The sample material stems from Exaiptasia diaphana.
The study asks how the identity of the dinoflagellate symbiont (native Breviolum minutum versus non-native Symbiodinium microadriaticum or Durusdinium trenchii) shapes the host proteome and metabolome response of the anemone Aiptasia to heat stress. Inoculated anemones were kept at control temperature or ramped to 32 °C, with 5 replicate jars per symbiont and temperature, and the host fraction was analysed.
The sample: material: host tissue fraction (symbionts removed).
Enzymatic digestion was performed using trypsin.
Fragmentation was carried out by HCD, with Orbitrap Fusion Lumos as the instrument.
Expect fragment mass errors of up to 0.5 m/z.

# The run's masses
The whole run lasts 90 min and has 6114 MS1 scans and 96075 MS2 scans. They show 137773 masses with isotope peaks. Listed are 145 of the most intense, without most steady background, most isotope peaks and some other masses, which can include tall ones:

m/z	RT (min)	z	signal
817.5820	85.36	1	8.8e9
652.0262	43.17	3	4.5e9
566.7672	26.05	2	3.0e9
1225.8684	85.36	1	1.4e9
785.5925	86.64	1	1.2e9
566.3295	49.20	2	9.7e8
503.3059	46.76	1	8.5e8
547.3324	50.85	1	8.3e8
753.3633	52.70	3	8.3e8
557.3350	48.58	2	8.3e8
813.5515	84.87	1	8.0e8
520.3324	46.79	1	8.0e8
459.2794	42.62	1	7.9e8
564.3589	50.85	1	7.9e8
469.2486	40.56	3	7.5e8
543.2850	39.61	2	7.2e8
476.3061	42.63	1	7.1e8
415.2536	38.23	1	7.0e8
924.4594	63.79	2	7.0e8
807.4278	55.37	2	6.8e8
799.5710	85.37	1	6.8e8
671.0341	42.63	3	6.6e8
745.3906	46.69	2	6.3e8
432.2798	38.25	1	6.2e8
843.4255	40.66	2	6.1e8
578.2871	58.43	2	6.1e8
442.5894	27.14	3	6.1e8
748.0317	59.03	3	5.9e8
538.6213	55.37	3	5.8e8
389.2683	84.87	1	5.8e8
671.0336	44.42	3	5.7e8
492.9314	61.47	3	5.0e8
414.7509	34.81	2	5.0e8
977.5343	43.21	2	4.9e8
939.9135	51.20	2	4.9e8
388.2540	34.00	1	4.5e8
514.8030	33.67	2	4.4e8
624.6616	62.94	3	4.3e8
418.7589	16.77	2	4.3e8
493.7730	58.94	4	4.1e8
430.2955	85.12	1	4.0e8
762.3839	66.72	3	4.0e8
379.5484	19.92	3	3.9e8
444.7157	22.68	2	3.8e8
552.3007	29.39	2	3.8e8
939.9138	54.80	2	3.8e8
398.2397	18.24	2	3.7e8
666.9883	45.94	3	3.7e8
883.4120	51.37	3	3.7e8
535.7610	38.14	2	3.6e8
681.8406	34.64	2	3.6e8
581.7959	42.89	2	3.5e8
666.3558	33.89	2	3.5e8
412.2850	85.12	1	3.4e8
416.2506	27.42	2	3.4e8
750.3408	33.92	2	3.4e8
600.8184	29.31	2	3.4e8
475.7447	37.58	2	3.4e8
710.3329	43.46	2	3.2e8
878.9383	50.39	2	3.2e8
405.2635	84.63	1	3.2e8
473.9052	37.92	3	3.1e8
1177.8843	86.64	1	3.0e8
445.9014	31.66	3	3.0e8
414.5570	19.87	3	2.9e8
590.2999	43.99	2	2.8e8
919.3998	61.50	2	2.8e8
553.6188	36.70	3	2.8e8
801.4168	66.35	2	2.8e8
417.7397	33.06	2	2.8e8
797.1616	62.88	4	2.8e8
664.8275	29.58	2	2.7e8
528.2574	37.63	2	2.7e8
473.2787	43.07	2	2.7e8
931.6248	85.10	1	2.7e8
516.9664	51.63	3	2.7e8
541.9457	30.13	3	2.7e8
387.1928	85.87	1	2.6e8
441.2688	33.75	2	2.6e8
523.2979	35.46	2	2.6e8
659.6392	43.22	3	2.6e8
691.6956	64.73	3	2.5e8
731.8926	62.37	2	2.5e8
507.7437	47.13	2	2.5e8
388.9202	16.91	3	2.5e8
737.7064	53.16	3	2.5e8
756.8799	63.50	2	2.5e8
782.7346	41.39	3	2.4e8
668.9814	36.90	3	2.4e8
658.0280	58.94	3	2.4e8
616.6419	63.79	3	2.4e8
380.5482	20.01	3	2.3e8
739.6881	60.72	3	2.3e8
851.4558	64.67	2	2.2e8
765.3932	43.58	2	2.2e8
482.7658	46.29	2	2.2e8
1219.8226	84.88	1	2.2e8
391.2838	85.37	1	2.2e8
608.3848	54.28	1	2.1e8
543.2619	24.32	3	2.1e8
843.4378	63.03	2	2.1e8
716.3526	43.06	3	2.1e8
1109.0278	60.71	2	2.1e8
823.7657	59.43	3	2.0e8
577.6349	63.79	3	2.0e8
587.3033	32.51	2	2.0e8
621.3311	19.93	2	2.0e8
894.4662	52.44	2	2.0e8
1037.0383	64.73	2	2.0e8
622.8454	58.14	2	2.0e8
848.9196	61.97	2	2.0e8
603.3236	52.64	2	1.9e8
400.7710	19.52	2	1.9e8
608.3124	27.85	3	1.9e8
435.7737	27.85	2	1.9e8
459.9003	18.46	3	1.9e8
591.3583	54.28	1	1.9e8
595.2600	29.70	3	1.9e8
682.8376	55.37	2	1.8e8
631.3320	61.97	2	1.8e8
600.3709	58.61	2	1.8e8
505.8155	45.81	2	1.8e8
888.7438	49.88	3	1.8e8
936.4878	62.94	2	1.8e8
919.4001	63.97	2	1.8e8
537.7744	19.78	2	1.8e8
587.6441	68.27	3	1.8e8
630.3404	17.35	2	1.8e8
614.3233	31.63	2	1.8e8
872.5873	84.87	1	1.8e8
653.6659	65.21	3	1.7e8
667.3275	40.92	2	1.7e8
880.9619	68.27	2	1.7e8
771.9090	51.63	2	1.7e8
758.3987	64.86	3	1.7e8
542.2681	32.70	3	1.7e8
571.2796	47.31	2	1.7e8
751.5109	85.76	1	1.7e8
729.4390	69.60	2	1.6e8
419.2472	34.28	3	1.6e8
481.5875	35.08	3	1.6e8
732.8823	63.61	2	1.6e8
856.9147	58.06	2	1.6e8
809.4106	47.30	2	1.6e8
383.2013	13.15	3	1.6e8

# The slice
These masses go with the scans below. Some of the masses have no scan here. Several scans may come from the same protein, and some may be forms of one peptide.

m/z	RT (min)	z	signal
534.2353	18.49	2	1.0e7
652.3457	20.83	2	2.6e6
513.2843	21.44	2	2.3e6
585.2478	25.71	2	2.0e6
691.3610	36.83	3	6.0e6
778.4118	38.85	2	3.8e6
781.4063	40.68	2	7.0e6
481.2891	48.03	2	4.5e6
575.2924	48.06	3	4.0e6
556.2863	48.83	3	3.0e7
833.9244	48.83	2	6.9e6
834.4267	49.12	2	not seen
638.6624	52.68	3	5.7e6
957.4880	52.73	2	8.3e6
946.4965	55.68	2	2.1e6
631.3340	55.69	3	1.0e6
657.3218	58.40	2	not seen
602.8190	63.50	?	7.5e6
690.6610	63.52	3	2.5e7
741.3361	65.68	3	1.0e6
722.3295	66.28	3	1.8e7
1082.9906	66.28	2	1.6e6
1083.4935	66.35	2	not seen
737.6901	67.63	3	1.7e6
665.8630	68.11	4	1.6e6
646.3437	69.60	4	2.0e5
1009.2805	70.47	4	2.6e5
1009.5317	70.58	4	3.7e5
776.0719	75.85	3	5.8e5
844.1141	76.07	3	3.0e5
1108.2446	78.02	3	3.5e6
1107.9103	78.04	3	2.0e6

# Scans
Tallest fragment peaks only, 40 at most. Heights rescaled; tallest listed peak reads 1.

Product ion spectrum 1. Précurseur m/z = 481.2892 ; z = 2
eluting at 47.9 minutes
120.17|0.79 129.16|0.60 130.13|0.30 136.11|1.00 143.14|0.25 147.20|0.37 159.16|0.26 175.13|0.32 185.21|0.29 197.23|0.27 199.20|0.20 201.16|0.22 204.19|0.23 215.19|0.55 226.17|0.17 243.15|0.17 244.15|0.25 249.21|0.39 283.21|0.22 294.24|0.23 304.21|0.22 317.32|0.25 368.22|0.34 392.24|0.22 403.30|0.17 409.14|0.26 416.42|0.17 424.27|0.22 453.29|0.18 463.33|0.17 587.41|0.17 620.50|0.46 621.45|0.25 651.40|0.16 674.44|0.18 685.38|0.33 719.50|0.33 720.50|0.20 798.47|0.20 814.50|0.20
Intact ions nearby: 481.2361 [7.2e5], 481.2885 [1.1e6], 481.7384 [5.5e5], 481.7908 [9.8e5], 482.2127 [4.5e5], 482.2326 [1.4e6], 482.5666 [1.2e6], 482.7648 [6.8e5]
Explained peaks:
- 147.20: y1
- 204.19: y2
- 317.32: y3
- 416.42: y4
- 620.50: y6
- 719.50: y7
- 243.15: b2
- 129.16: y1-H2O
- 215.19: a2
- 120.17: imm. F
- 621.45: y6 M+1
- 720.50: y7 M+1
Likeliest peptide: EIVGFVIGK
Confidence in the match: 0.98

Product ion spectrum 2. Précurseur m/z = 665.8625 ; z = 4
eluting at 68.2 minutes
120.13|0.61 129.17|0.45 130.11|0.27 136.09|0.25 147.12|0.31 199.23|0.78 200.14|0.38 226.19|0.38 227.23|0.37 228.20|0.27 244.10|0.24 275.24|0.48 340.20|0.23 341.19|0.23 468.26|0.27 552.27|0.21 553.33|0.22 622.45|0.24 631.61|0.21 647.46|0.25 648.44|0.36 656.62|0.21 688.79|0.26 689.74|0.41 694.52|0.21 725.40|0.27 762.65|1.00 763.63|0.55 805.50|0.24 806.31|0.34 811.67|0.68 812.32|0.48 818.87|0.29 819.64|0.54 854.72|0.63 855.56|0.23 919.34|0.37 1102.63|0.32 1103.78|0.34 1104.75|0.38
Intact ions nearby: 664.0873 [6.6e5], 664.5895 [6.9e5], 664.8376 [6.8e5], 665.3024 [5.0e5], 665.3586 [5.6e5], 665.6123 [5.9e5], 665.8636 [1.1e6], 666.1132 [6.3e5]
Explained peaks:
- 147.12: y1
- 275.24: y2
- 688.79: y11^2
- 762.65: y12^2
- 818.87: y13^2
- 854.72: y14^2
- 919.34: y15^2
- 811.67: y20^3
- 694.52: b6
- 129.17: y1-H2O
- 199.23: a2
- 805.50: b7-NH3 or y20-H2O^3
- 120.13: imm. F
Likeliest peptide: LLPQNQQEAIFNEVDRLFLDKK picked at isotope +2
Confidence in the match: 0.98

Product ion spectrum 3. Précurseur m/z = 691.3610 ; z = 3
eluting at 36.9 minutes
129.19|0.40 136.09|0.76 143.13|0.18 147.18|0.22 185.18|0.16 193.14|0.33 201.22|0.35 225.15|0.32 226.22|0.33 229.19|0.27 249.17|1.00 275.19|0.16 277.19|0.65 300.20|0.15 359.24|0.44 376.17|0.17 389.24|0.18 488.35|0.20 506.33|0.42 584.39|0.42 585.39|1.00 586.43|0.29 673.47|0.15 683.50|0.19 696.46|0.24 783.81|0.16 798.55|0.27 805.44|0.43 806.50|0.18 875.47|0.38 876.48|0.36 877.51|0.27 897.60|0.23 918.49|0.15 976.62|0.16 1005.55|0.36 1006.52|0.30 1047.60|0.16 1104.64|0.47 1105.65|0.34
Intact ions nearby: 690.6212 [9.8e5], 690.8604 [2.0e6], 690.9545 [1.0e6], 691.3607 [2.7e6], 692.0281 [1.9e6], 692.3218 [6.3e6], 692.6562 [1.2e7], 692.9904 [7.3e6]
Explained peaks:
- 147.18: y1
- 359.24: y3
- 584.39: y5
- 683.50: y6
- 798.55: y7
- 897.60: y8
- 783.81: y14^2
- 225.15: b2
- 506.33: b5
- 805.44: b8
- 918.49: b9
- 1047.60: b10
- 129.19: y1-H2O
- 488.35: b5-H2O
- 585.39: b6-H2O
- 586.43: b6-H2O M+1
- 806.50: b8 M+1
Likeliest peptide: HSPLAPSDIEQVDVPKPDK
Confidence in the match: 0.99

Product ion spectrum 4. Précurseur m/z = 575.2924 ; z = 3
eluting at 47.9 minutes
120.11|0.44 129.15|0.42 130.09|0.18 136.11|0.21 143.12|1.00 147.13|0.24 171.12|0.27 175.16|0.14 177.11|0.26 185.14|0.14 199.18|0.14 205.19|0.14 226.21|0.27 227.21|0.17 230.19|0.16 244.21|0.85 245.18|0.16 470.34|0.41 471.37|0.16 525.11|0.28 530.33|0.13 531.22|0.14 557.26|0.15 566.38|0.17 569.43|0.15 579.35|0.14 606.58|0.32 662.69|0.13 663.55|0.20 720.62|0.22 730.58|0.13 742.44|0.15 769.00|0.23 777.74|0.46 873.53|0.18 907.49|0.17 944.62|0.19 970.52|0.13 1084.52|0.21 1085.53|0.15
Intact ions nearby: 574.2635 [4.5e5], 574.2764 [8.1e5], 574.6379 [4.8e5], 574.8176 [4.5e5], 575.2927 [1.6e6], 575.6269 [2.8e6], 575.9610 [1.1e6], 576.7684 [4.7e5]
Explained peaks:
- 147.13: y1
- 244.21: y2
- 470.34: y4
- 525.11: y9^2
- 606.58: y10^2
- 662.69: y11^2
- 720.62: y12^2
- 777.74: y13^2
- 171.12: b2
- 129.15: y1-H2O
- 226.21: y2-H2O
- 143.12: a2
- 136.11: imm. Y
- 471.37: y4 M+1
Likeliest peptide: GLNDLYGH(cam)DLVPEPK
Confidence in the match: 0.65
Runners-up: GLNDLYGHD(cam)LVPEPK, 0.05
These differ only in where the modification sits.

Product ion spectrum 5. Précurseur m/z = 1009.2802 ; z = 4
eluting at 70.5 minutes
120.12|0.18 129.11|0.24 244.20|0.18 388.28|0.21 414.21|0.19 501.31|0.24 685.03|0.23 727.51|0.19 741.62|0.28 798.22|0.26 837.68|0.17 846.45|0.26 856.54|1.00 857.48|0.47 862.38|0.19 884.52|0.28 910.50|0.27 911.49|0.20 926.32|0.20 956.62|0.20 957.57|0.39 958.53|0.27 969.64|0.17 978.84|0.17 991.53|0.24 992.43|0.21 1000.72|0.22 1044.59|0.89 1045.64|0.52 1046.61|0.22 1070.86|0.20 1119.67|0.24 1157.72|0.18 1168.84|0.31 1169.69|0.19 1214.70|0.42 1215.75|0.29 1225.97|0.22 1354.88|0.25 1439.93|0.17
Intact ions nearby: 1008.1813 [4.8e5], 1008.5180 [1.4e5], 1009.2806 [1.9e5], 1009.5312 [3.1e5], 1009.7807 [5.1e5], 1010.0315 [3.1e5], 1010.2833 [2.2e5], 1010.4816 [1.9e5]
Explained peaks:
- 388.28: y4
- 501.31: y5
- 856.54: y8
- 957.57: y9
- 1044.59: y10
- 1157.72: y11
- 1214.70: y12
- 244.20: b2
- 414.21: b4
- 685.03: b12^2
- 741.62: b13^2
- 798.22: b14^2
- 1070.86: b18^2
- 1168.84: b20^2
- 129.11: y1-H2O
- 857.48: y8 M+1
- 958.53: y9 M+1
- 1045.64: y10 M+1
- 1215.75: y12 M+1
Likeliest peptide: DKAVGNKEIYSYILQEC(cam)KPVIEELGISTPEELGLAK
Confidence in the match: 0.90

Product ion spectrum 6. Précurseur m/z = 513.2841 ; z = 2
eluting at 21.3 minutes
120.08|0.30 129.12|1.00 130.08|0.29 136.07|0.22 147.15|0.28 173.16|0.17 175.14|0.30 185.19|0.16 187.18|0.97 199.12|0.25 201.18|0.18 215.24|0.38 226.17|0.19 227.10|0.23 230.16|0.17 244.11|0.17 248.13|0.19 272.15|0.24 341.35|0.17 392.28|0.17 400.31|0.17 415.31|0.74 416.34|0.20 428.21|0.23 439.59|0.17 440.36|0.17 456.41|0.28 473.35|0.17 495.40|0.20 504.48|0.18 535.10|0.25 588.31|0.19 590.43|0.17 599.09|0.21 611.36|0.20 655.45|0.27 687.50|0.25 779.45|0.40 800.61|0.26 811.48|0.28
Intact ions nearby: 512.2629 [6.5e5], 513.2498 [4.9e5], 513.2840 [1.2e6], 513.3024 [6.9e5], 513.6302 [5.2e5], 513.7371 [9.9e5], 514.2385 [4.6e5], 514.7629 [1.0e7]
Explained peaks:
- 147.15: y1
- 811.48: y8
- 215.24: b2
- 129.12: y1-H2O
- 187.18: a2
- 415.31: y4 or b4
- 611.36: y6 or b6
- 504.48: precursor-H2O^2
Likeliest peptide: TIEAPVPGNK
Confidence in the match: 0.90

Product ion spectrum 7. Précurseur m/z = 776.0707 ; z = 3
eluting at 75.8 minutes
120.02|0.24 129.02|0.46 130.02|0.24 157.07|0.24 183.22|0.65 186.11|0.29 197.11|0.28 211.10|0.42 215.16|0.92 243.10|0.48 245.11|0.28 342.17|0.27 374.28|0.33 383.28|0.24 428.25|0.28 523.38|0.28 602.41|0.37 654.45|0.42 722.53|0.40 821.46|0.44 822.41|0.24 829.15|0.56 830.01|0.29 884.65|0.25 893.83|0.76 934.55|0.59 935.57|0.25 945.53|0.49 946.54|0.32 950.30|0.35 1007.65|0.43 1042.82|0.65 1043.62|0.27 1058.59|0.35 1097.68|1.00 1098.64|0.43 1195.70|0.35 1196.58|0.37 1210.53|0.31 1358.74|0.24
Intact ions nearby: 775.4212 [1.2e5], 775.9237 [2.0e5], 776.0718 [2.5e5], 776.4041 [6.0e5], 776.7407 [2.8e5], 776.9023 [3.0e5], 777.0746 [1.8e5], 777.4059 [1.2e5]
Explained peaks:
- 245.11: y4^2
- 602.41: y5
- 945.53: y8
- 1058.59: y9
- 1195.70: y10
- 1358.74: y11
- 829.15: y14^2
- 893.83: y15^2
- 950.30: y16^2
- 1042.82: y18^2
- 243.10: b2
- 428.25: b4
- 157.07: y1-H2O
- 884.65: y15-H2O^2
- 215.16: a2
- 523.38: b5-H2O or y13-H2O^3
- 946.54: y8 M+1
Likeliest peptide: EIANLEAQVYHLTELLGEQR
Confidence in the match: 0.99

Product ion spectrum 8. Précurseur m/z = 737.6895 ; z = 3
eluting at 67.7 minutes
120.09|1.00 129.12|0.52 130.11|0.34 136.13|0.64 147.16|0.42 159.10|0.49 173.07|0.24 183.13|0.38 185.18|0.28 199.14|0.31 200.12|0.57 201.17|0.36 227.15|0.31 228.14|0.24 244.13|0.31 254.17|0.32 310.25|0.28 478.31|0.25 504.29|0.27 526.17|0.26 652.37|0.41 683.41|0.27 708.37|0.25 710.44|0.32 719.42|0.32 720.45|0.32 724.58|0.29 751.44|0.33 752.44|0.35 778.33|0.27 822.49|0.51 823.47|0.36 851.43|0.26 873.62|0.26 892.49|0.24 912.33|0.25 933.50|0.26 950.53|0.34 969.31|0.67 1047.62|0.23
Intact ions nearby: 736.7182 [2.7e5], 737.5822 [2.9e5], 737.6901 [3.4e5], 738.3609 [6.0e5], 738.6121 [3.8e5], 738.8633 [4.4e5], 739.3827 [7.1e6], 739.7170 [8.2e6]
Explained peaks: nothing assigned
Likeliest peptide: unidentified

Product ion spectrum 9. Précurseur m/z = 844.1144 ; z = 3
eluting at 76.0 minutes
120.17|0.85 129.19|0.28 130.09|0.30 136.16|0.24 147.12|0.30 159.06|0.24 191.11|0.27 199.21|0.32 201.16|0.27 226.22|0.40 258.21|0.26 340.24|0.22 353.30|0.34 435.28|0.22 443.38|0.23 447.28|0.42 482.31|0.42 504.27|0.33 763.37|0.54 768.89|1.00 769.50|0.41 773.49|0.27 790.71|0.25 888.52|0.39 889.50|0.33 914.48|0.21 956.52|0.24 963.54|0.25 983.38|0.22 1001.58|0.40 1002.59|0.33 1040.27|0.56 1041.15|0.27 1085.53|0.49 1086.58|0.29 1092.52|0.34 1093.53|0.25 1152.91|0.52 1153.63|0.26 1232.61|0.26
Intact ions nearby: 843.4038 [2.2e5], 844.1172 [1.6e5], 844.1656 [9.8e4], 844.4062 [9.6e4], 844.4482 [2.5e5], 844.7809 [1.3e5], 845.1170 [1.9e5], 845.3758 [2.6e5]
Explained peaks:
- 147.12: y1
- 790.71: y13^2
- 983.38: y16^2
- 1040.27: y17^2
- 1152.91: y19^2
- 768.89: y19^3
- 763.37: b13^2
- 129.19: y1-H2O
- 130.09: y1-NH3
- 773.49: y6-H2O
- 435.28: b4-NH3
- 199.21: a2
- 120.17: imm. F
Likeliest peptide: LLPQNQQEAIFNEVDRLFLDK
Confidence in the match: 0.90

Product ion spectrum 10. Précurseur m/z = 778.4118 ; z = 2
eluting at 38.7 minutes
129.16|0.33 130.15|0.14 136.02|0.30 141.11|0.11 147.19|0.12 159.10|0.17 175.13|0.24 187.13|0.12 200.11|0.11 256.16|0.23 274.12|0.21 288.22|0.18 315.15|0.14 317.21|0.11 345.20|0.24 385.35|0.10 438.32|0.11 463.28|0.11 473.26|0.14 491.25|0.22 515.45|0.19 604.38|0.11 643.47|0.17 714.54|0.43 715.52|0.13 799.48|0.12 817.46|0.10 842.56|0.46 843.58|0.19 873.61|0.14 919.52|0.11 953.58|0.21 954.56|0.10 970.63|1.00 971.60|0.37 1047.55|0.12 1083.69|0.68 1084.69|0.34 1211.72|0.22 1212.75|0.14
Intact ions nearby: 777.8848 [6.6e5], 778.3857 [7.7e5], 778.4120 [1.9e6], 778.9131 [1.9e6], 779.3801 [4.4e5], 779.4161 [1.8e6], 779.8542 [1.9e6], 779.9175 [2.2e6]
Explained peaks:
- 175.13: y1
- 288.22: y2
- 515.45: y4
- 643.47: y5
- 714.54: y6
- 842.56: y7
- 970.63: y8
- 1083.69: y9
- 1211.72: y10
- 159.10: b2
- 274.12: b3
- 345.20: b4
- 473.26: b5
- 953.58: y8-NH3
- 141.11: b2-H2O
- 256.16: b3-H2O
- 317.21: a4
- 715.52: y6 M+1
- 843.58: y7 M+1
- 954.56: y8-NH3 M+1
- 971.60: y8 M+1
- 1084.69: y9 M+1
- 1212.75: y10 M+1
Likeliest peptide: GTDAQIQQAQNIIR
Confidence in the match: 0.99

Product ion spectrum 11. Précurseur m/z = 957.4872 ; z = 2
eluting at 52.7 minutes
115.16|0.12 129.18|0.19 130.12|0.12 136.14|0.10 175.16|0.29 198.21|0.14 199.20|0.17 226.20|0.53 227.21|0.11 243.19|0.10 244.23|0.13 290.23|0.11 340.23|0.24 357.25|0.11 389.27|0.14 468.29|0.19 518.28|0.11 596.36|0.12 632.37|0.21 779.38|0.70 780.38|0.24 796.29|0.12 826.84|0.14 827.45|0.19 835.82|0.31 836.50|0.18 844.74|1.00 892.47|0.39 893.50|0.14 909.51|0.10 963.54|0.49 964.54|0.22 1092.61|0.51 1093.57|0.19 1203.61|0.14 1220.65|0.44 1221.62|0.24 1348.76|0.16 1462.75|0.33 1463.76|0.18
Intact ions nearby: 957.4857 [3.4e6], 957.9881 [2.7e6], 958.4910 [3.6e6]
Explained peaks:
- 175.16: y1
- 290.23: y2
- 389.27: y3
- 518.28: y4
- 632.37: y5
- 779.38: y6
- 892.47: y7
- 963.54: y8
- 1092.61: y9
- 1220.65: y10
- 1348.76: y11
- 1462.75: y12
- 844.74: y14^2
- 227.21: b2
- 1203.61: y10-NH3
- 199.20: a2
- 780.38: y6 M+1
- 893.50: y7 M+1
- 964.54: y8 M+1
- 1093.57: y9 M+1
- 1221.62: y10 M+1
- 1463.76: y12 M+1
Likeliest peptide: LLPQNQQEAIFNEVDR
Confidence in the match: 0.99

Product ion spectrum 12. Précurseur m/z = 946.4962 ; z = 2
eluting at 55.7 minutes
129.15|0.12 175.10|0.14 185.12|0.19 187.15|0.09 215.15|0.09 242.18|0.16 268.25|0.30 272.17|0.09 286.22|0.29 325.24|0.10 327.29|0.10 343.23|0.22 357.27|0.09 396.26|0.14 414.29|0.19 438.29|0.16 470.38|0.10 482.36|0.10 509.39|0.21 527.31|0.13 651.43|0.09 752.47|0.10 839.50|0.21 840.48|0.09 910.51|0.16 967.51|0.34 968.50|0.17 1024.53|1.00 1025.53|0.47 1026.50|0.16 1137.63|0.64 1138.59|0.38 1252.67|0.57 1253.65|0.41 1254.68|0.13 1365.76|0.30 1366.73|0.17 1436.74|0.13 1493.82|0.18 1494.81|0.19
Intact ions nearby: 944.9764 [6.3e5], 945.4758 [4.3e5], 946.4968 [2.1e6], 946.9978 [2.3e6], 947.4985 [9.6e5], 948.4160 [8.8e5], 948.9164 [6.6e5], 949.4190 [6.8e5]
Explained peaks:
- 175.10: y1
- 651.43: y5
- 752.47: y6
- 839.50: y7
- 910.51: y8
- 967.51: y9
- 1024.53: y10
- 1137.63: y11
- 1252.67: y12
- 1365.76: y13
- 1436.74: y14
- 1493.82: y15
- 185.12: b2
- 286.22: b3
- 527.31: b6
- 268.25: b3-H2O
- 438.29: b5-H2O
- 509.39: b6-H2O
- 840.48: y7 M+1
- 968.50: y9 M+1
- 1025.53: y10 M+1
- 1138.59: y11 M+1
- 1253.65: y12 M+1
- 1366.73: y13 M+1
- 1494.81: y15 M+1
Likeliest peptide: IATLGALDLGGASTQNAYR
Confidence in the match: 0.99

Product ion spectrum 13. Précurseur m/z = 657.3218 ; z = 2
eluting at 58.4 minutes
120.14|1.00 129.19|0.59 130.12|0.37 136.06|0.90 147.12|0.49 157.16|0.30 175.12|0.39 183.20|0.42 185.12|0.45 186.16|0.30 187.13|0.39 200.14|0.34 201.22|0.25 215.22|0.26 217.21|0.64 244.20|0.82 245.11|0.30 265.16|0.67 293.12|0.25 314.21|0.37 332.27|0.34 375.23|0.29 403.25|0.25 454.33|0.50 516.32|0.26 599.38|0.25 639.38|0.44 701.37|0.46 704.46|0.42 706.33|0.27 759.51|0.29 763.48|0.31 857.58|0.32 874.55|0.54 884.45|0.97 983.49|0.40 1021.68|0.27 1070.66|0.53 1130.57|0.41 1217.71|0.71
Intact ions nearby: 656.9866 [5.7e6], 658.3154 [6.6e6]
Explained peaks:
- 147.12: y1
- 244.20: y2
- 701.37: y6
- 217.21: b2
- 403.25: b3
- 516.32: b4
- 1070.66: b9
- 129.19: y1-H2O
- 375.23: a3
Likeliest peptide: DTWLPDINDPK
Confidence in the match: 0.85

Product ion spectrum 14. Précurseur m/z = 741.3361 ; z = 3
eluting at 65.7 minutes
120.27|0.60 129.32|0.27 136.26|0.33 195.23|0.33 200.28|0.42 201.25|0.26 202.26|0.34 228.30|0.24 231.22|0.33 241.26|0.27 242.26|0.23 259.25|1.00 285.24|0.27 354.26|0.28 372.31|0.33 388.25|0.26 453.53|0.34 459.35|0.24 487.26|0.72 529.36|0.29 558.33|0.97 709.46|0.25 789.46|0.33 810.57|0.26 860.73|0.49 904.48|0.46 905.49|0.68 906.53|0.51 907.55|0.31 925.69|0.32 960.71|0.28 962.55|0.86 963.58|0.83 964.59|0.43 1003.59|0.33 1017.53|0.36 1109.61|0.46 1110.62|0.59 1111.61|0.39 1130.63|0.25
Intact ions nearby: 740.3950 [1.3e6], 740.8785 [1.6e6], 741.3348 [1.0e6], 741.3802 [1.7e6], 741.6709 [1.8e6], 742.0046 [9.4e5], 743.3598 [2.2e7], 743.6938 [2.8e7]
Explained peaks:
- 529.36: y3
- 789.46: y5
- 904.48: y6
- 1017.53: y7
- 1130.63: y8
- 487.26: y11^3
- 860.73: y13^2
- 960.71: y15^2
- 202.26: b2
- 285.24: b3-H2O
- 120.27: imm. F
Likeliest peptide: SNTAETC(cam)AQELLDFLH(cam)C(cam)R
Confidence in the match: 0.75

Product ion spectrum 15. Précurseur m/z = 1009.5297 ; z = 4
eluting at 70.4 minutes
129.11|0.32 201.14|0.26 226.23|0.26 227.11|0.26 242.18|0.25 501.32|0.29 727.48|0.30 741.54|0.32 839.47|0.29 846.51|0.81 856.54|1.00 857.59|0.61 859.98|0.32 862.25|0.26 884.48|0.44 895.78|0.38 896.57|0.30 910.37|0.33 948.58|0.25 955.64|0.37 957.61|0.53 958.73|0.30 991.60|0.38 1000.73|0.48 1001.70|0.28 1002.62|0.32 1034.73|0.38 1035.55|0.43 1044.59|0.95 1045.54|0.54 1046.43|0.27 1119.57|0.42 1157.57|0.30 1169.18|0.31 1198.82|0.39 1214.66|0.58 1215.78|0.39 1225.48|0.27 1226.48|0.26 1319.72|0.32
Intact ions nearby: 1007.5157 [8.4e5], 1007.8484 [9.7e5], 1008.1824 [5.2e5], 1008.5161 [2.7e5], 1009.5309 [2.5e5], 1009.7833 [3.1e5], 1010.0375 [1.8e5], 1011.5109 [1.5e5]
Explained peaks:
- 501.32: y5
- 856.54: y8
- 957.61: y9
- 1044.59: y10
- 1157.57: y11
- 1214.66: y12
- 955.64: b9
- 741.54: b13^2
- 862.25: b15^2
- 1225.48: b21^2
- 129.11: y1-H2O
- 201.14: y2-NH3
- 839.47: y8-NH3
- 226.23: b2-H2O
- 227.11: b2-NH3
- 857.59: y8 M+1
- 958.73: y9 M+1
- 1045.54: y10 M+1
- 1215.78: y12 M+1
Likeliest peptide: DKAVGNKEIYSYILQEC(cam)KPVIEELGISTPEELGLAK picked at isotope +1
Confidence in the match: 0.65
Runners-up: DKAVGNKEIYSYILQ(deam)EC(cam)KPVIEELGISTPEELGLAK, 0.20
The 1 Da shift has two readings: isotope or deamidation.

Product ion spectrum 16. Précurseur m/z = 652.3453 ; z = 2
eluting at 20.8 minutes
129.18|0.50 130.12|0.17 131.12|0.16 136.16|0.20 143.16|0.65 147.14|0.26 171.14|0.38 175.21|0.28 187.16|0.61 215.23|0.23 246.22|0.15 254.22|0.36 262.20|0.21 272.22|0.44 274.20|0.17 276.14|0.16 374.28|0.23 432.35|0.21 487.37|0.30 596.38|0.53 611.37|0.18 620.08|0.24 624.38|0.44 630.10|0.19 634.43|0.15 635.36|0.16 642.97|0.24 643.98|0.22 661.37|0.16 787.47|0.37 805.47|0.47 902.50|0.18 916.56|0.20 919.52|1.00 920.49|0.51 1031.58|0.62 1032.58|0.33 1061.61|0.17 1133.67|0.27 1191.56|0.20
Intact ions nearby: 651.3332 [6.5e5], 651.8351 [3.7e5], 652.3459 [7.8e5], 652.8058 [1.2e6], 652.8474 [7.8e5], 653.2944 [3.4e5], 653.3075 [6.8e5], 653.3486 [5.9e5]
Explained peaks:
- 147.14: y1
- 262.20: y2
- 432.35: y4
- 661.37: y6
- 805.47: y8
- 919.52: y9
- 1032.58: y10
- 1133.67: y11
- 171.14: b2
- 272.22: b3
- 129.18: y1-H2O
- 902.50: y9-NH3
- 254.22: b3-H2O
- 143.16: a2
- 920.49: y9 M+1
Likeliest peptide: AVTINGSTQAVDK
Confidence in the match: 0.99

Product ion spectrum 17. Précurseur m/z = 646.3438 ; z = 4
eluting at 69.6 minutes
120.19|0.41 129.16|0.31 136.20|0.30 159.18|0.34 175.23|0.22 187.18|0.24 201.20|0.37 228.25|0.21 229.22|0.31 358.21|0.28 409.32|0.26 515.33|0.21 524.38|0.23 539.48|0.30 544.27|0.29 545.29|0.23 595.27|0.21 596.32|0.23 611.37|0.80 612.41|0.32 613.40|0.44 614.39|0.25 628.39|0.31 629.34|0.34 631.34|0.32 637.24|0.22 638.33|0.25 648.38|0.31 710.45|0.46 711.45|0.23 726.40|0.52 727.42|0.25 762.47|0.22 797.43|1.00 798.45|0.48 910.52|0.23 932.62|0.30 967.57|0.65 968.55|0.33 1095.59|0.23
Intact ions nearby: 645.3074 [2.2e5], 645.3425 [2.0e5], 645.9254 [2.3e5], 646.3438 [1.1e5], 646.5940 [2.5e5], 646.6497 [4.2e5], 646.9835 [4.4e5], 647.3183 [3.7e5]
Explained peaks: nothing assigned
Likeliest peptide: unknown

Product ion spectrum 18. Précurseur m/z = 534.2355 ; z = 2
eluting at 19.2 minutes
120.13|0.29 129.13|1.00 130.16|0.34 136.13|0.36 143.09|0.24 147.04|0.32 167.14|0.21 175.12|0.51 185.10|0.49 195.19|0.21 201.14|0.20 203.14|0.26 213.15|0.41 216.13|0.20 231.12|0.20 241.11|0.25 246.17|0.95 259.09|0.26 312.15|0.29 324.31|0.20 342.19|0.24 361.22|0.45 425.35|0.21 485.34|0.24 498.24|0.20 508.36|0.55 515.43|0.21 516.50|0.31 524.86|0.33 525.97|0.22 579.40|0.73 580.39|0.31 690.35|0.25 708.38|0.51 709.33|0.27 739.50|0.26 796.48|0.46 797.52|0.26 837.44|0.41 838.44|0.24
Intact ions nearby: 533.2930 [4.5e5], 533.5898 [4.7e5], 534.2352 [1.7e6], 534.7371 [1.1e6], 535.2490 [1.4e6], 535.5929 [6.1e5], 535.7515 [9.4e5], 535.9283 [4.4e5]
Explained peaks:
- 175.12: y1
- 246.17: y2
- 361.22: y3
- 508.36: y4
- 579.40: y5
- 708.38: y6
- 837.44: y7
- 231.12: b2
- 213.15: b2-H2O
- 342.19: b3-H2O
- 203.14: a2
- 120.13: imm. F
- 580.39: y5 M+1
- 709.33: y6 M+1
- 838.44: y7 M+1
Likeliest peptide: ETEEAFDAR
Confidence in the match: 0.99

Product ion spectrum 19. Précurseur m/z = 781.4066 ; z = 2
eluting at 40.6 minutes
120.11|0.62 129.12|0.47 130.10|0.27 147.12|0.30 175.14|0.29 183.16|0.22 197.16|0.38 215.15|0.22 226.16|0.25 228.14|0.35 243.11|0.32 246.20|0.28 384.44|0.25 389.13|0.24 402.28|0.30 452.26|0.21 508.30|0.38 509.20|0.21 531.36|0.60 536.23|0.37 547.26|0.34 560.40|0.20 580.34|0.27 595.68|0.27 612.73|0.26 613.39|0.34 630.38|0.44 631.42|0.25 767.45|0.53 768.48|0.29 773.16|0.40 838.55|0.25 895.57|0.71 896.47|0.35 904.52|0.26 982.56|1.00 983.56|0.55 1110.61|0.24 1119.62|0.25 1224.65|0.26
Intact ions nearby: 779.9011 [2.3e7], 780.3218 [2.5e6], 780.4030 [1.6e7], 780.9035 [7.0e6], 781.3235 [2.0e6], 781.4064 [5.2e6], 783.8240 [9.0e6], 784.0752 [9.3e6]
Explained peaks:
- 175.14: y1
- 402.28: y3
- 531.36: y4
- 630.38: y5
- 767.45: y6
- 838.55: y7
- 895.57: y8
- 982.56: y9
- 1110.61: y10
- 1224.65: y11
- 612.73: y11^2
- 452.26: b4
- 580.34: b5
- 197.16: a2
- 904.52: a9
- 768.48: y6 M+1
- 896.47: y8 M+1
- 983.56: y9 M+1
Likeliest peptide: (pyro)-QIINQSGAHVELNR
Confidence in the match: 0.99

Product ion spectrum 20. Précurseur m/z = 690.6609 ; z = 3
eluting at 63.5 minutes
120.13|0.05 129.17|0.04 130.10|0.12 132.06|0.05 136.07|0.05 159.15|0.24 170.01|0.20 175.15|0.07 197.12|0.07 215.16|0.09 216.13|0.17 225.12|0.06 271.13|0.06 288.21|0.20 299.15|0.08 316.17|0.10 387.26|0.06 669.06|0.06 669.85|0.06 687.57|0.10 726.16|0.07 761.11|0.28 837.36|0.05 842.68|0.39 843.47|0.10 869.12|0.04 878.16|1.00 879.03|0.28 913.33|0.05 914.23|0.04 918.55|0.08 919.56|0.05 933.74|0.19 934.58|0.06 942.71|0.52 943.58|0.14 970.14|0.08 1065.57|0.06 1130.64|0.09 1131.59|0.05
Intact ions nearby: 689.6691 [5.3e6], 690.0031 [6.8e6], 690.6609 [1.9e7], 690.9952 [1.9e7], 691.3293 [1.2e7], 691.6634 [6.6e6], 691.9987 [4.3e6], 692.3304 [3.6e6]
Explained peaks:
- 175.15: y1
- 288.21: y2
- 918.55: y7
- 1130.64: y9
- 687.57: y11^2
- 761.11: y12^2
- 842.68: y13^2
- 878.16: y14^2
- 942.71: y15^2
- 316.17: b2
- 387.26: b3
- 271.13: y2-NH3
- 869.12: y14-H2O^2
- 933.74: y15-H2O^2
- 299.15: b2-NH3
- 120.13: imm. F
- 136.07: imm. Y
- 159.15: imm. W
- 919.56: y7 M+1
- 1131.59: y9 M+1
Likeliest peptide: WEAYFSRPDLDSWELR
Confidence in the match: 0.99

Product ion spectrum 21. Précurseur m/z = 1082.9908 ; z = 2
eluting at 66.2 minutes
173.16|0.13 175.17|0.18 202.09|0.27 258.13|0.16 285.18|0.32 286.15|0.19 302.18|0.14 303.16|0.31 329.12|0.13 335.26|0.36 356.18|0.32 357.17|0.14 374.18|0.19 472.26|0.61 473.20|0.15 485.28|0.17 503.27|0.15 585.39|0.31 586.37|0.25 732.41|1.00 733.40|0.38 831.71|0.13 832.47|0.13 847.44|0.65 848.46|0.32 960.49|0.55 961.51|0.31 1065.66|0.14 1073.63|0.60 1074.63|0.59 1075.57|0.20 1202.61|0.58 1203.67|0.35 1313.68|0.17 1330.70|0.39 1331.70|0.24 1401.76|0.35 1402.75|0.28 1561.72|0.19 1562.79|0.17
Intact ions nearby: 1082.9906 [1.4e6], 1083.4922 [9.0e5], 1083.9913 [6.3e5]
Explained peaks:
- 175.17: y1
- 335.26: y2
- 472.26: y3
- 585.39: y4
- 732.41: y5
- 847.44: y6
- 960.49: y7
- 1073.63: y8
- 1202.61: y9
- 1330.70: y10
- 1401.76: y11
- 1561.72: y12
- 202.09: b2
- 303.16: b3
- 374.18: b4
- 503.27: b5
- 1313.68: y10-NH3
- 285.18: b3-H2O
- 356.18: b4-H2O
- 485.28: b5-H2O
- 473.20: y3 M+1
- 733.40: y5 M+1
- 848.46: y6 M+1
- 961.51: y7 M+1
- 1203.67: y9 M+1
- 1331.70: y10 M+1
- 1402.75: y11 M+1
- 1562.79: y12 M+1
Likeliest peptide: SNTAETC(cam)AQELLDFLHC(cam)R
Confidence in the match: 0.99

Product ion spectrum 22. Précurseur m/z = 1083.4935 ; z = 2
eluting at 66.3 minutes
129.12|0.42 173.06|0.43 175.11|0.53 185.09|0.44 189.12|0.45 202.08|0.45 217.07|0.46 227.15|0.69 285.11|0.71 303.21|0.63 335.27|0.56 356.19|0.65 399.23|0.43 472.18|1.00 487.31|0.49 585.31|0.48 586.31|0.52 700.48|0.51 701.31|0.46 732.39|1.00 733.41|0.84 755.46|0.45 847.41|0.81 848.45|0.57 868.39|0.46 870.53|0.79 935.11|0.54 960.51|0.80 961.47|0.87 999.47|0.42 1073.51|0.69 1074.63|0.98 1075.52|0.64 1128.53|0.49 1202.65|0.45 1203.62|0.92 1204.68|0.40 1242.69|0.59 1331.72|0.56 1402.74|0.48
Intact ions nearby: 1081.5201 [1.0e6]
Explained peaks:
- 175.11: y1
- 335.27: y2
- 472.18: y3
- 585.31: y4
- 732.39: y5
- 847.41: y6
- 960.51: y7
- 1073.51: y8
- 1202.65: y9
- 202.08: b2
- 303.21: b3
- 185.09: b2-NH3
- 285.11: b3-H2O
- 356.19: b4-H2O
- 586.31: b6-H2O
- 848.45: y6 M+1
Likeliest peptide: SNTAETC(cam)AQELLDFLHC(cam)R picked at isotope +1
Confidence in the match: 0.98

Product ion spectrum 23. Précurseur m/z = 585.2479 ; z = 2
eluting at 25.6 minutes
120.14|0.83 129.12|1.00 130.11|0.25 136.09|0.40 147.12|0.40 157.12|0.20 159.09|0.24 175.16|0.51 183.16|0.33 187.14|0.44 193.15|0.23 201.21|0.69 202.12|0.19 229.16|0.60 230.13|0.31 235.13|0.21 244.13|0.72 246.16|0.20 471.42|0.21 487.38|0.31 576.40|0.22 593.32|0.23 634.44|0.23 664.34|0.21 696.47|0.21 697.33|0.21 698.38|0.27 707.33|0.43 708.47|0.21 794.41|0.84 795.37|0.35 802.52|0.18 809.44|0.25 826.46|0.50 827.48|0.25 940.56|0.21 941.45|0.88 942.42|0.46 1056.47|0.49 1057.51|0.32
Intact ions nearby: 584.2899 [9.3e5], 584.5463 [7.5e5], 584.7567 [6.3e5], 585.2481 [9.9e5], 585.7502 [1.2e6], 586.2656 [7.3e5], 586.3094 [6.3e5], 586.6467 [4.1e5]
Explained peaks:
- 175.16: y1
- 593.32: y4
- 707.33: y5
- 794.41: y6
- 941.45: y7
- 471.42: y7^2
- 1056.47: y8
- 229.16: b2
- 157.12: y1-H2O
- 201.21: a2
- 576.40: precursor-H2O^2
- 120.14: imm. F
- 708.47: y5 M+1
- 795.37: y6 M+1
- 942.42: y7 M+1
- 1057.51: y8 M+1
Likeliest peptide: LDFSNC(cam)EER
Confidence in the match: 0.99

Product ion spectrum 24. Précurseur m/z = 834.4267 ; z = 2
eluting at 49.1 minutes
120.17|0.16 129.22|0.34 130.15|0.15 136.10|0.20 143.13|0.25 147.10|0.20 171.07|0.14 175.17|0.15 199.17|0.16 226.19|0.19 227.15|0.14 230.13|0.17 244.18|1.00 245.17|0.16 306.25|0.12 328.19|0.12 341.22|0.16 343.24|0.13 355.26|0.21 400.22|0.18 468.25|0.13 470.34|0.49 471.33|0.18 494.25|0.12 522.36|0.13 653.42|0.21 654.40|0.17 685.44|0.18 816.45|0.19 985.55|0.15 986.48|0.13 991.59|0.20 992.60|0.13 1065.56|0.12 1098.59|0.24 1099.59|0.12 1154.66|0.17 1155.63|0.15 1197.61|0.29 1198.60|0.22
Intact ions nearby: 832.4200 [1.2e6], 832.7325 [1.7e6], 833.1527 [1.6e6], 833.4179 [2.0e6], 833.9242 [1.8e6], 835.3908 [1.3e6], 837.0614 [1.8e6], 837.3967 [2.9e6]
Explained peaks:
- 147.10: y1
- 244.18: y2
- 470.34: y4
- 991.59: y9
- 1154.66: y10
- 171.07: b2
- 400.22: b4
- 985.55: b9
- 1098.59: b10
- 1197.61: b11
- 129.22: y1-H2O
- 226.19: y2-H2O
- 355.26: y3-H2O
- 143.13: a2
- 136.10: imm. Y
- 471.33: y4 M+1
- 992.60: y9 M+1
- 1099.59: b10 M+1
- 1155.63: y10 M+1
- 1198.60: b11 M+1
Likeliest peptide: GLNDLYGHDLVPEPK picked at isotope +1
Confidence in the match: 0.99

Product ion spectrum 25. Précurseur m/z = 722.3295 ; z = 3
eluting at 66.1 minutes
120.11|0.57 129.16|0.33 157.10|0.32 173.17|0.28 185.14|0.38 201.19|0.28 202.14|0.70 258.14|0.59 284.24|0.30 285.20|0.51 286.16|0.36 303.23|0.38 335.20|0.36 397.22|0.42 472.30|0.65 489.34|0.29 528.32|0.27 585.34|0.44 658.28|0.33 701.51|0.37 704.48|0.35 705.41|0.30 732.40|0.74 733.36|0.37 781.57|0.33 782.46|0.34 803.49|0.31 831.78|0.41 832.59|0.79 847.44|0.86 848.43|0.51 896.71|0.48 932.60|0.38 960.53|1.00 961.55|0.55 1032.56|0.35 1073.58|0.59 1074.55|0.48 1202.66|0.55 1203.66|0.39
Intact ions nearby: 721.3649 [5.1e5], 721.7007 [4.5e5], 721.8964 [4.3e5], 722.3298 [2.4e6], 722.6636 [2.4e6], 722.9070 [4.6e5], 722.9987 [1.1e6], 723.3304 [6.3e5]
Same neutral mass as scan 21, in a different charge state and at about the same time. The peaks in common include scan 21's y2, y3, y4, y5, y6, y7, y8 and y9.
Explained peaks:
- 335.20: y2
- 472.30: y3
- 585.34: y4
- 732.40: y5
- 847.44: y6
- 960.53: y7
- 1073.58: y8
- 1202.66: y9
- 701.51: y11^2
- 781.57: y12^2
- 831.78: y13^2
- 896.71: y14^2
- 202.14: b2
- 303.23: b3
- 528.32: y8-H2O^2
- 185.14: b2-NH3
- 285.20: b3-H2O
- 120.11: imm. F
- 733.36: y5 M+1
- 848.43: y6 M+1
- 961.55: y7 M+1
- 1074.55: y8 M+1
- 1203.66: y9 M+1
Likeliest peptide: SNTAETC(cam)AQELLDFLHC(cam)R
Confidence in the match: 0.99

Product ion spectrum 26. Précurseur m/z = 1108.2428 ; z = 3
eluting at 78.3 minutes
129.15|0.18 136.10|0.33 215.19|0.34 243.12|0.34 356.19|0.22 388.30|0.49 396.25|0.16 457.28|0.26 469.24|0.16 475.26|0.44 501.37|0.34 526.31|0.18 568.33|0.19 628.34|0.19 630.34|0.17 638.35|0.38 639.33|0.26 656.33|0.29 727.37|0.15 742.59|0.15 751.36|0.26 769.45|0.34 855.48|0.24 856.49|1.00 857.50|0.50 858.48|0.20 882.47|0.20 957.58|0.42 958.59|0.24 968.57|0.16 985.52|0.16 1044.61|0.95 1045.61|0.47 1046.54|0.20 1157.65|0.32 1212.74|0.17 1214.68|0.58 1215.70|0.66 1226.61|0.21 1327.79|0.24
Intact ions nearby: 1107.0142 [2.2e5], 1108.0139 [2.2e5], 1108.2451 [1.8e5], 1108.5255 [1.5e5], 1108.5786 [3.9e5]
Explained peaks:
- 388.30: y4
- 501.37: y5
- 630.34: y6
- 856.49: y8
- 957.58: y9
- 1044.61: y10
- 1157.65: y11
- 1214.68: y12
- 1327.79: y13
- 243.12: b2
- 656.33: b5
- 769.45: b6
- 882.47: b7
- 129.15: y1-H2O
- 475.26: b4-H2O
- 638.35: b5-H2O
- 751.36: b6-H2O
- 215.19: a2
- 628.34: a5
- 136.10: imm. Y
- 857.50: y8 M+1
- 958.59: y9 M+1
- 1045.61: y10 M+1
Likeliest peptide: EIYSYILQEC(cam)KPVIEELGISTPEELGLAK picked at isotope +1
Confidence in the match: 0.90

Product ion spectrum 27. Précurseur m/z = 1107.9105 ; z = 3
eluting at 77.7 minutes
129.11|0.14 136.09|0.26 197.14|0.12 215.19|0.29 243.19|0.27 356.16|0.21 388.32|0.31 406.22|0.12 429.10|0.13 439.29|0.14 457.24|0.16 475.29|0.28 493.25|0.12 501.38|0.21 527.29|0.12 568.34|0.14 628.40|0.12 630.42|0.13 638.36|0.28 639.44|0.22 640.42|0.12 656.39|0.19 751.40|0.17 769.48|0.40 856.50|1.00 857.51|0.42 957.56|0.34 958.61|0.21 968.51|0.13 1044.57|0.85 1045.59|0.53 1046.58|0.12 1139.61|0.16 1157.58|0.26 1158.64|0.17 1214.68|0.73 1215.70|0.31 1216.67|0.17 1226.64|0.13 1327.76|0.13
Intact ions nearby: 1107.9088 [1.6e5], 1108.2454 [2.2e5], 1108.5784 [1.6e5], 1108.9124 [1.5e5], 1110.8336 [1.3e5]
Compared with scan 5, this peptide measures about 712.38 Da lighter. Recurring here: that scan's y4, y5, y8, y9, y10, y11 and y12.
Explained peaks:
- 388.32: y4
- 501.38: y5
- 630.42: y6
- 856.50: y8
- 957.56: y9
- 1044.57: y10
- 1157.58: y11
- 1214.68: y12
- 1327.76: y13
- 243.19: b2
- 406.22: b3
- 493.25: b4
- 656.39: b5
- 769.48: b6
- 129.11: y1-H2O
- 475.29: b4-H2O
- 638.36: b5-H2O
- 751.40: b6-H2O
- 215.19: a2
- 628.40: a5
- 1139.61: b9 or b19^2
- 136.09: imm. Y
- 857.51: y8 M+1
- 958.61: y9 M+1
- 1045.59: y10 M+1
- 1158.64: y11 M+1
- 1215.70: y12 M+1
Likeliest peptide: EIYSYILQEC(cam)KPVIEELGISTPEELGLAK
Confidence in the match: 0.99

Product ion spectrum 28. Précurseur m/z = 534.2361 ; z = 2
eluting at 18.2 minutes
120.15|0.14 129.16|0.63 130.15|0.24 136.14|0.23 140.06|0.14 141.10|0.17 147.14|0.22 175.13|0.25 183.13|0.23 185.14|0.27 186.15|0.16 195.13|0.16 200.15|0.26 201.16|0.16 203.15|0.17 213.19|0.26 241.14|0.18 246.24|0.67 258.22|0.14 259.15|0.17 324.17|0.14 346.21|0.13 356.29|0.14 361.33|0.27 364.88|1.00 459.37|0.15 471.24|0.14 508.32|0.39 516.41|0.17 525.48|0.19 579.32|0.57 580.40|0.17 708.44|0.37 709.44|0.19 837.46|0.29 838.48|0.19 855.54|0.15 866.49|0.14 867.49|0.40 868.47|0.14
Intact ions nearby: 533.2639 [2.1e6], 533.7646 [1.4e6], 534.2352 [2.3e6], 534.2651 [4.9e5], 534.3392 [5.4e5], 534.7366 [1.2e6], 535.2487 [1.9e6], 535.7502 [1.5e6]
Same precursor as scan 18. Shared peaks include that scan's y1, y2, y3, y4, y5, y6 and y7.
Explained peaks:
- 175.13: y1
- 246.24: y2
- 361.33: y3
- 508.32: y4
- 579.32: y5
- 708.44: y6
- 837.46: y7
- 213.19: b2-H2O
- 471.24: b4-H2O
- 203.15: a2
- 525.48: precursor-H2O^2
- 120.15: imm. F
- 580.40: y5 M+1
- 709.44: y6 M+1
- 838.48: y7 M+1
Likeliest peptide: ETEEAFDAR
Confidence in the match: 0.99

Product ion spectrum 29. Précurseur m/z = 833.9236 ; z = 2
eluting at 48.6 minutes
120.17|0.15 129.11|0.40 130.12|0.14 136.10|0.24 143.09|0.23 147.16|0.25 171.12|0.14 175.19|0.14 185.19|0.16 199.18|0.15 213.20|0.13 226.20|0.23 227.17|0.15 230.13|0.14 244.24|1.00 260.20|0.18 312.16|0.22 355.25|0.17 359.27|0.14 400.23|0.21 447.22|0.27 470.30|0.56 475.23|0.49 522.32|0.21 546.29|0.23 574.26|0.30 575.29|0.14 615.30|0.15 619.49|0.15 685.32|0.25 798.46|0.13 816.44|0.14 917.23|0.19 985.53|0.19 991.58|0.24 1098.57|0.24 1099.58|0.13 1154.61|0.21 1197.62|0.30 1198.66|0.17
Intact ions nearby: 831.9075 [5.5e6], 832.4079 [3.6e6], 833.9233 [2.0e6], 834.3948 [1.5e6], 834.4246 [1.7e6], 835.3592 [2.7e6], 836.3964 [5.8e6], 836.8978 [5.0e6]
Explained peaks:
- 147.16: y1
- 244.24: y2
- 470.30: y4
- 991.58: y9
- 1154.61: y10
- 171.12: b2
- 400.23: b4
- 985.53: b9
- 1098.57: b10
- 1197.62: b11
- 129.11: y1-H2O
- 226.20: y2-H2O
- 355.25: y3-H2O
- 143.09: a2
- 136.10: imm. Y
- 1099.58: b10 M+1
- 1198.66: b11 M+1
Likeliest peptide: GLNDLYGHDLVPEPK
Confidence in the match: 0.99

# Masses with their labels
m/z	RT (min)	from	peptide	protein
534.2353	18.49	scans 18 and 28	ETEEAFDAR	Cytochrome c oxidase subunit 5A, mitochondrial (A0A913Y853)
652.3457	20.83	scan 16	AVTINGSTQAVDK	K Homology domain-containing protein (A0A913WQ66)
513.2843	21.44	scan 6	TIEAPVPGNK	K Homology domain-containing protein (A0A913WQ66)
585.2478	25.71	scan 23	LDFSNC(cam)EER	Ubiquinol-cytochrome C reductase hinge domain-containing protein (A0A913XPC5)
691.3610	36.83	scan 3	HSPLAPSDIEQVDVPKPDK	Apyrase (A0A913XH03)
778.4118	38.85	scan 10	GTDAQIQQAQNIIR	K Homology domain-containing protein (A0A913WQ66)
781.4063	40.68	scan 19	(pyro)-QIINQSGAHVELNR	K Homology domain-containing protein (A0A913WQ66)
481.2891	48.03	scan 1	EIVGFVIGK	K Homology domain-containing protein (A0A913WQ66)
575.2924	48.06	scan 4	GLNDLYGH(cam)DLVPEPK (uncertain)	Cytochrome c oxidase subunit 5A, mitochondrial (A0A913Y853), if the peptide is right
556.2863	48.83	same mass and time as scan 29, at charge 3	GLNDLYGHDLVPEPK	Cytochrome c oxidase subunit 5A, mitochondrial (A0A913Y853)
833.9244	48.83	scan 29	GLNDLYGHDLVPEPK	Cytochrome c oxidase subunit 5A, mitochondrial (A0A913Y853)
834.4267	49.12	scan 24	GLNDLYGHDLVPEPK picked at isotope +1	Cytochrome c oxidase subunit 5A, mitochondrial (A0A913Y853)
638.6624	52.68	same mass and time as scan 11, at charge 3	LLPQNQQEAIFNEVDR	Apyrase (A0A913XH03)
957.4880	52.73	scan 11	LLPQNQQEAIFNEVDR	Apyrase (A0A913XH03)
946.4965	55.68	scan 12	IATLGALDLGGASTQNAYR	Apyrase (A0A913XH03)
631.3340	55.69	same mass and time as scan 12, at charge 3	IATLGALDLGGASTQNAYR	Apyrase (A0A913XH03)
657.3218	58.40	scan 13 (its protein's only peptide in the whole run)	DTWLPDINDPK	DUF7869 domain-containing protein (A0A913Y5E2) (rests on one peptide)
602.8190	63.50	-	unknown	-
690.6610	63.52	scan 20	WEAYFSRPDLDSWELR	Cytochrome c oxidase subunit 5A, mitochondrial (A0A913Y853)
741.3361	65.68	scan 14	SNTAETC(cam)AQELLDFLH(cam)C(cam)R (uncertain)	Ubiquinol-cytochrome C reductase hinge domain-containing protein (A0A913XPC5), if the peptide is right
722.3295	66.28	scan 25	SNTAETC(cam)AQELLDFLHC(cam)R	Ubiquinol-cytochrome C reductase hinge domain-containing protein (A0A913XPC5)
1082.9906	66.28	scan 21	SNTAETC(cam)AQELLDFLHC(cam)R	Ubiquinol-cytochrome C reductase hinge domain-containing protein (A0A913XPC5)
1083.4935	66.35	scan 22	SNTAETC(cam)AQELLDFLHC(cam)R picked at isotope +1	Ubiquinol-cytochrome C reductase hinge domain-containing protein (A0A913XPC5)
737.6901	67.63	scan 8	unknown	-
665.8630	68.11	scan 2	LLPQNQQEAIFNEVDRLFLDKK picked at isotope +2	Apyrase (A0A913XH03)
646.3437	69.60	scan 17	unknown	-
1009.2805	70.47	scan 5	DKAVGNKEIYSYILQEC(cam)KPVIEELGISTPEELGLAK	Cytochrome c oxidase subunit 5A, mitochondrial (A0A913Y853)
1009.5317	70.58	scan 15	DKAVGNKEIYSYILQEC(cam)KPVIEELGISTPEELGLAK picked at isotope +1 (uncertain)	Cytochrome c oxidase subunit 5A, mitochondrial (A0A913Y853)
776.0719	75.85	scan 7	EIANLEAQVYHLTELLGEQR	Matrin-type domain-containing protein (A0A913YKW5)
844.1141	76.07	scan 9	LLPQNQQEAIFNEVDRLFLDK	Apyrase (A0A913XH03)
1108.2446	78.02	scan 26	EIYSYILQEC(cam)KPVIEELGISTPEELGLAK picked at isotope +1	Cytochrome c oxidase subunit 5A, mitochondrial (A0A913Y853)
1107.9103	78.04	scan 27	EIYSYILQEC(cam)KPVIEELGISTPEELGLAK	Cytochrome c oxidase subunit 5A, mitochondrial (A0A913Y853)

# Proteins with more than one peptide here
- Scans 1, 6, 10, 16 and 19: 5 peptides of K Homology domain-containing protein (A0A913WQ66). These scans cover residues 163-175, 308-316, 390-399, 413-426 and 441-454 of its 620 residues.
- Scans 2, 3, 9, 11 and 12: 5 peptides of Apyrase (A0A913XH03). These scans cover residues 52-70, 120-141 and 181-199 of its 414 residues.
- Scans 5, 15, 18, 20, 24, 26, 27, 28 and 29: 5 peptides of Cytochrome c oxidase subunit 5A, mitochondrial (A0A913Y853). These scans cover residues 34-58, 60-74 and 101-136 of its 136 residues. Scan 4 may belong here too.
- Scans 21, 22, 23 and 25: 2 peptides of Ubiquinol-cytochrome C reductase hinge domain-containing protein (A0A913XPC5). These scans cover residues 69-77 and 82-99 of its 112 residues. Scan 14 may belong here too.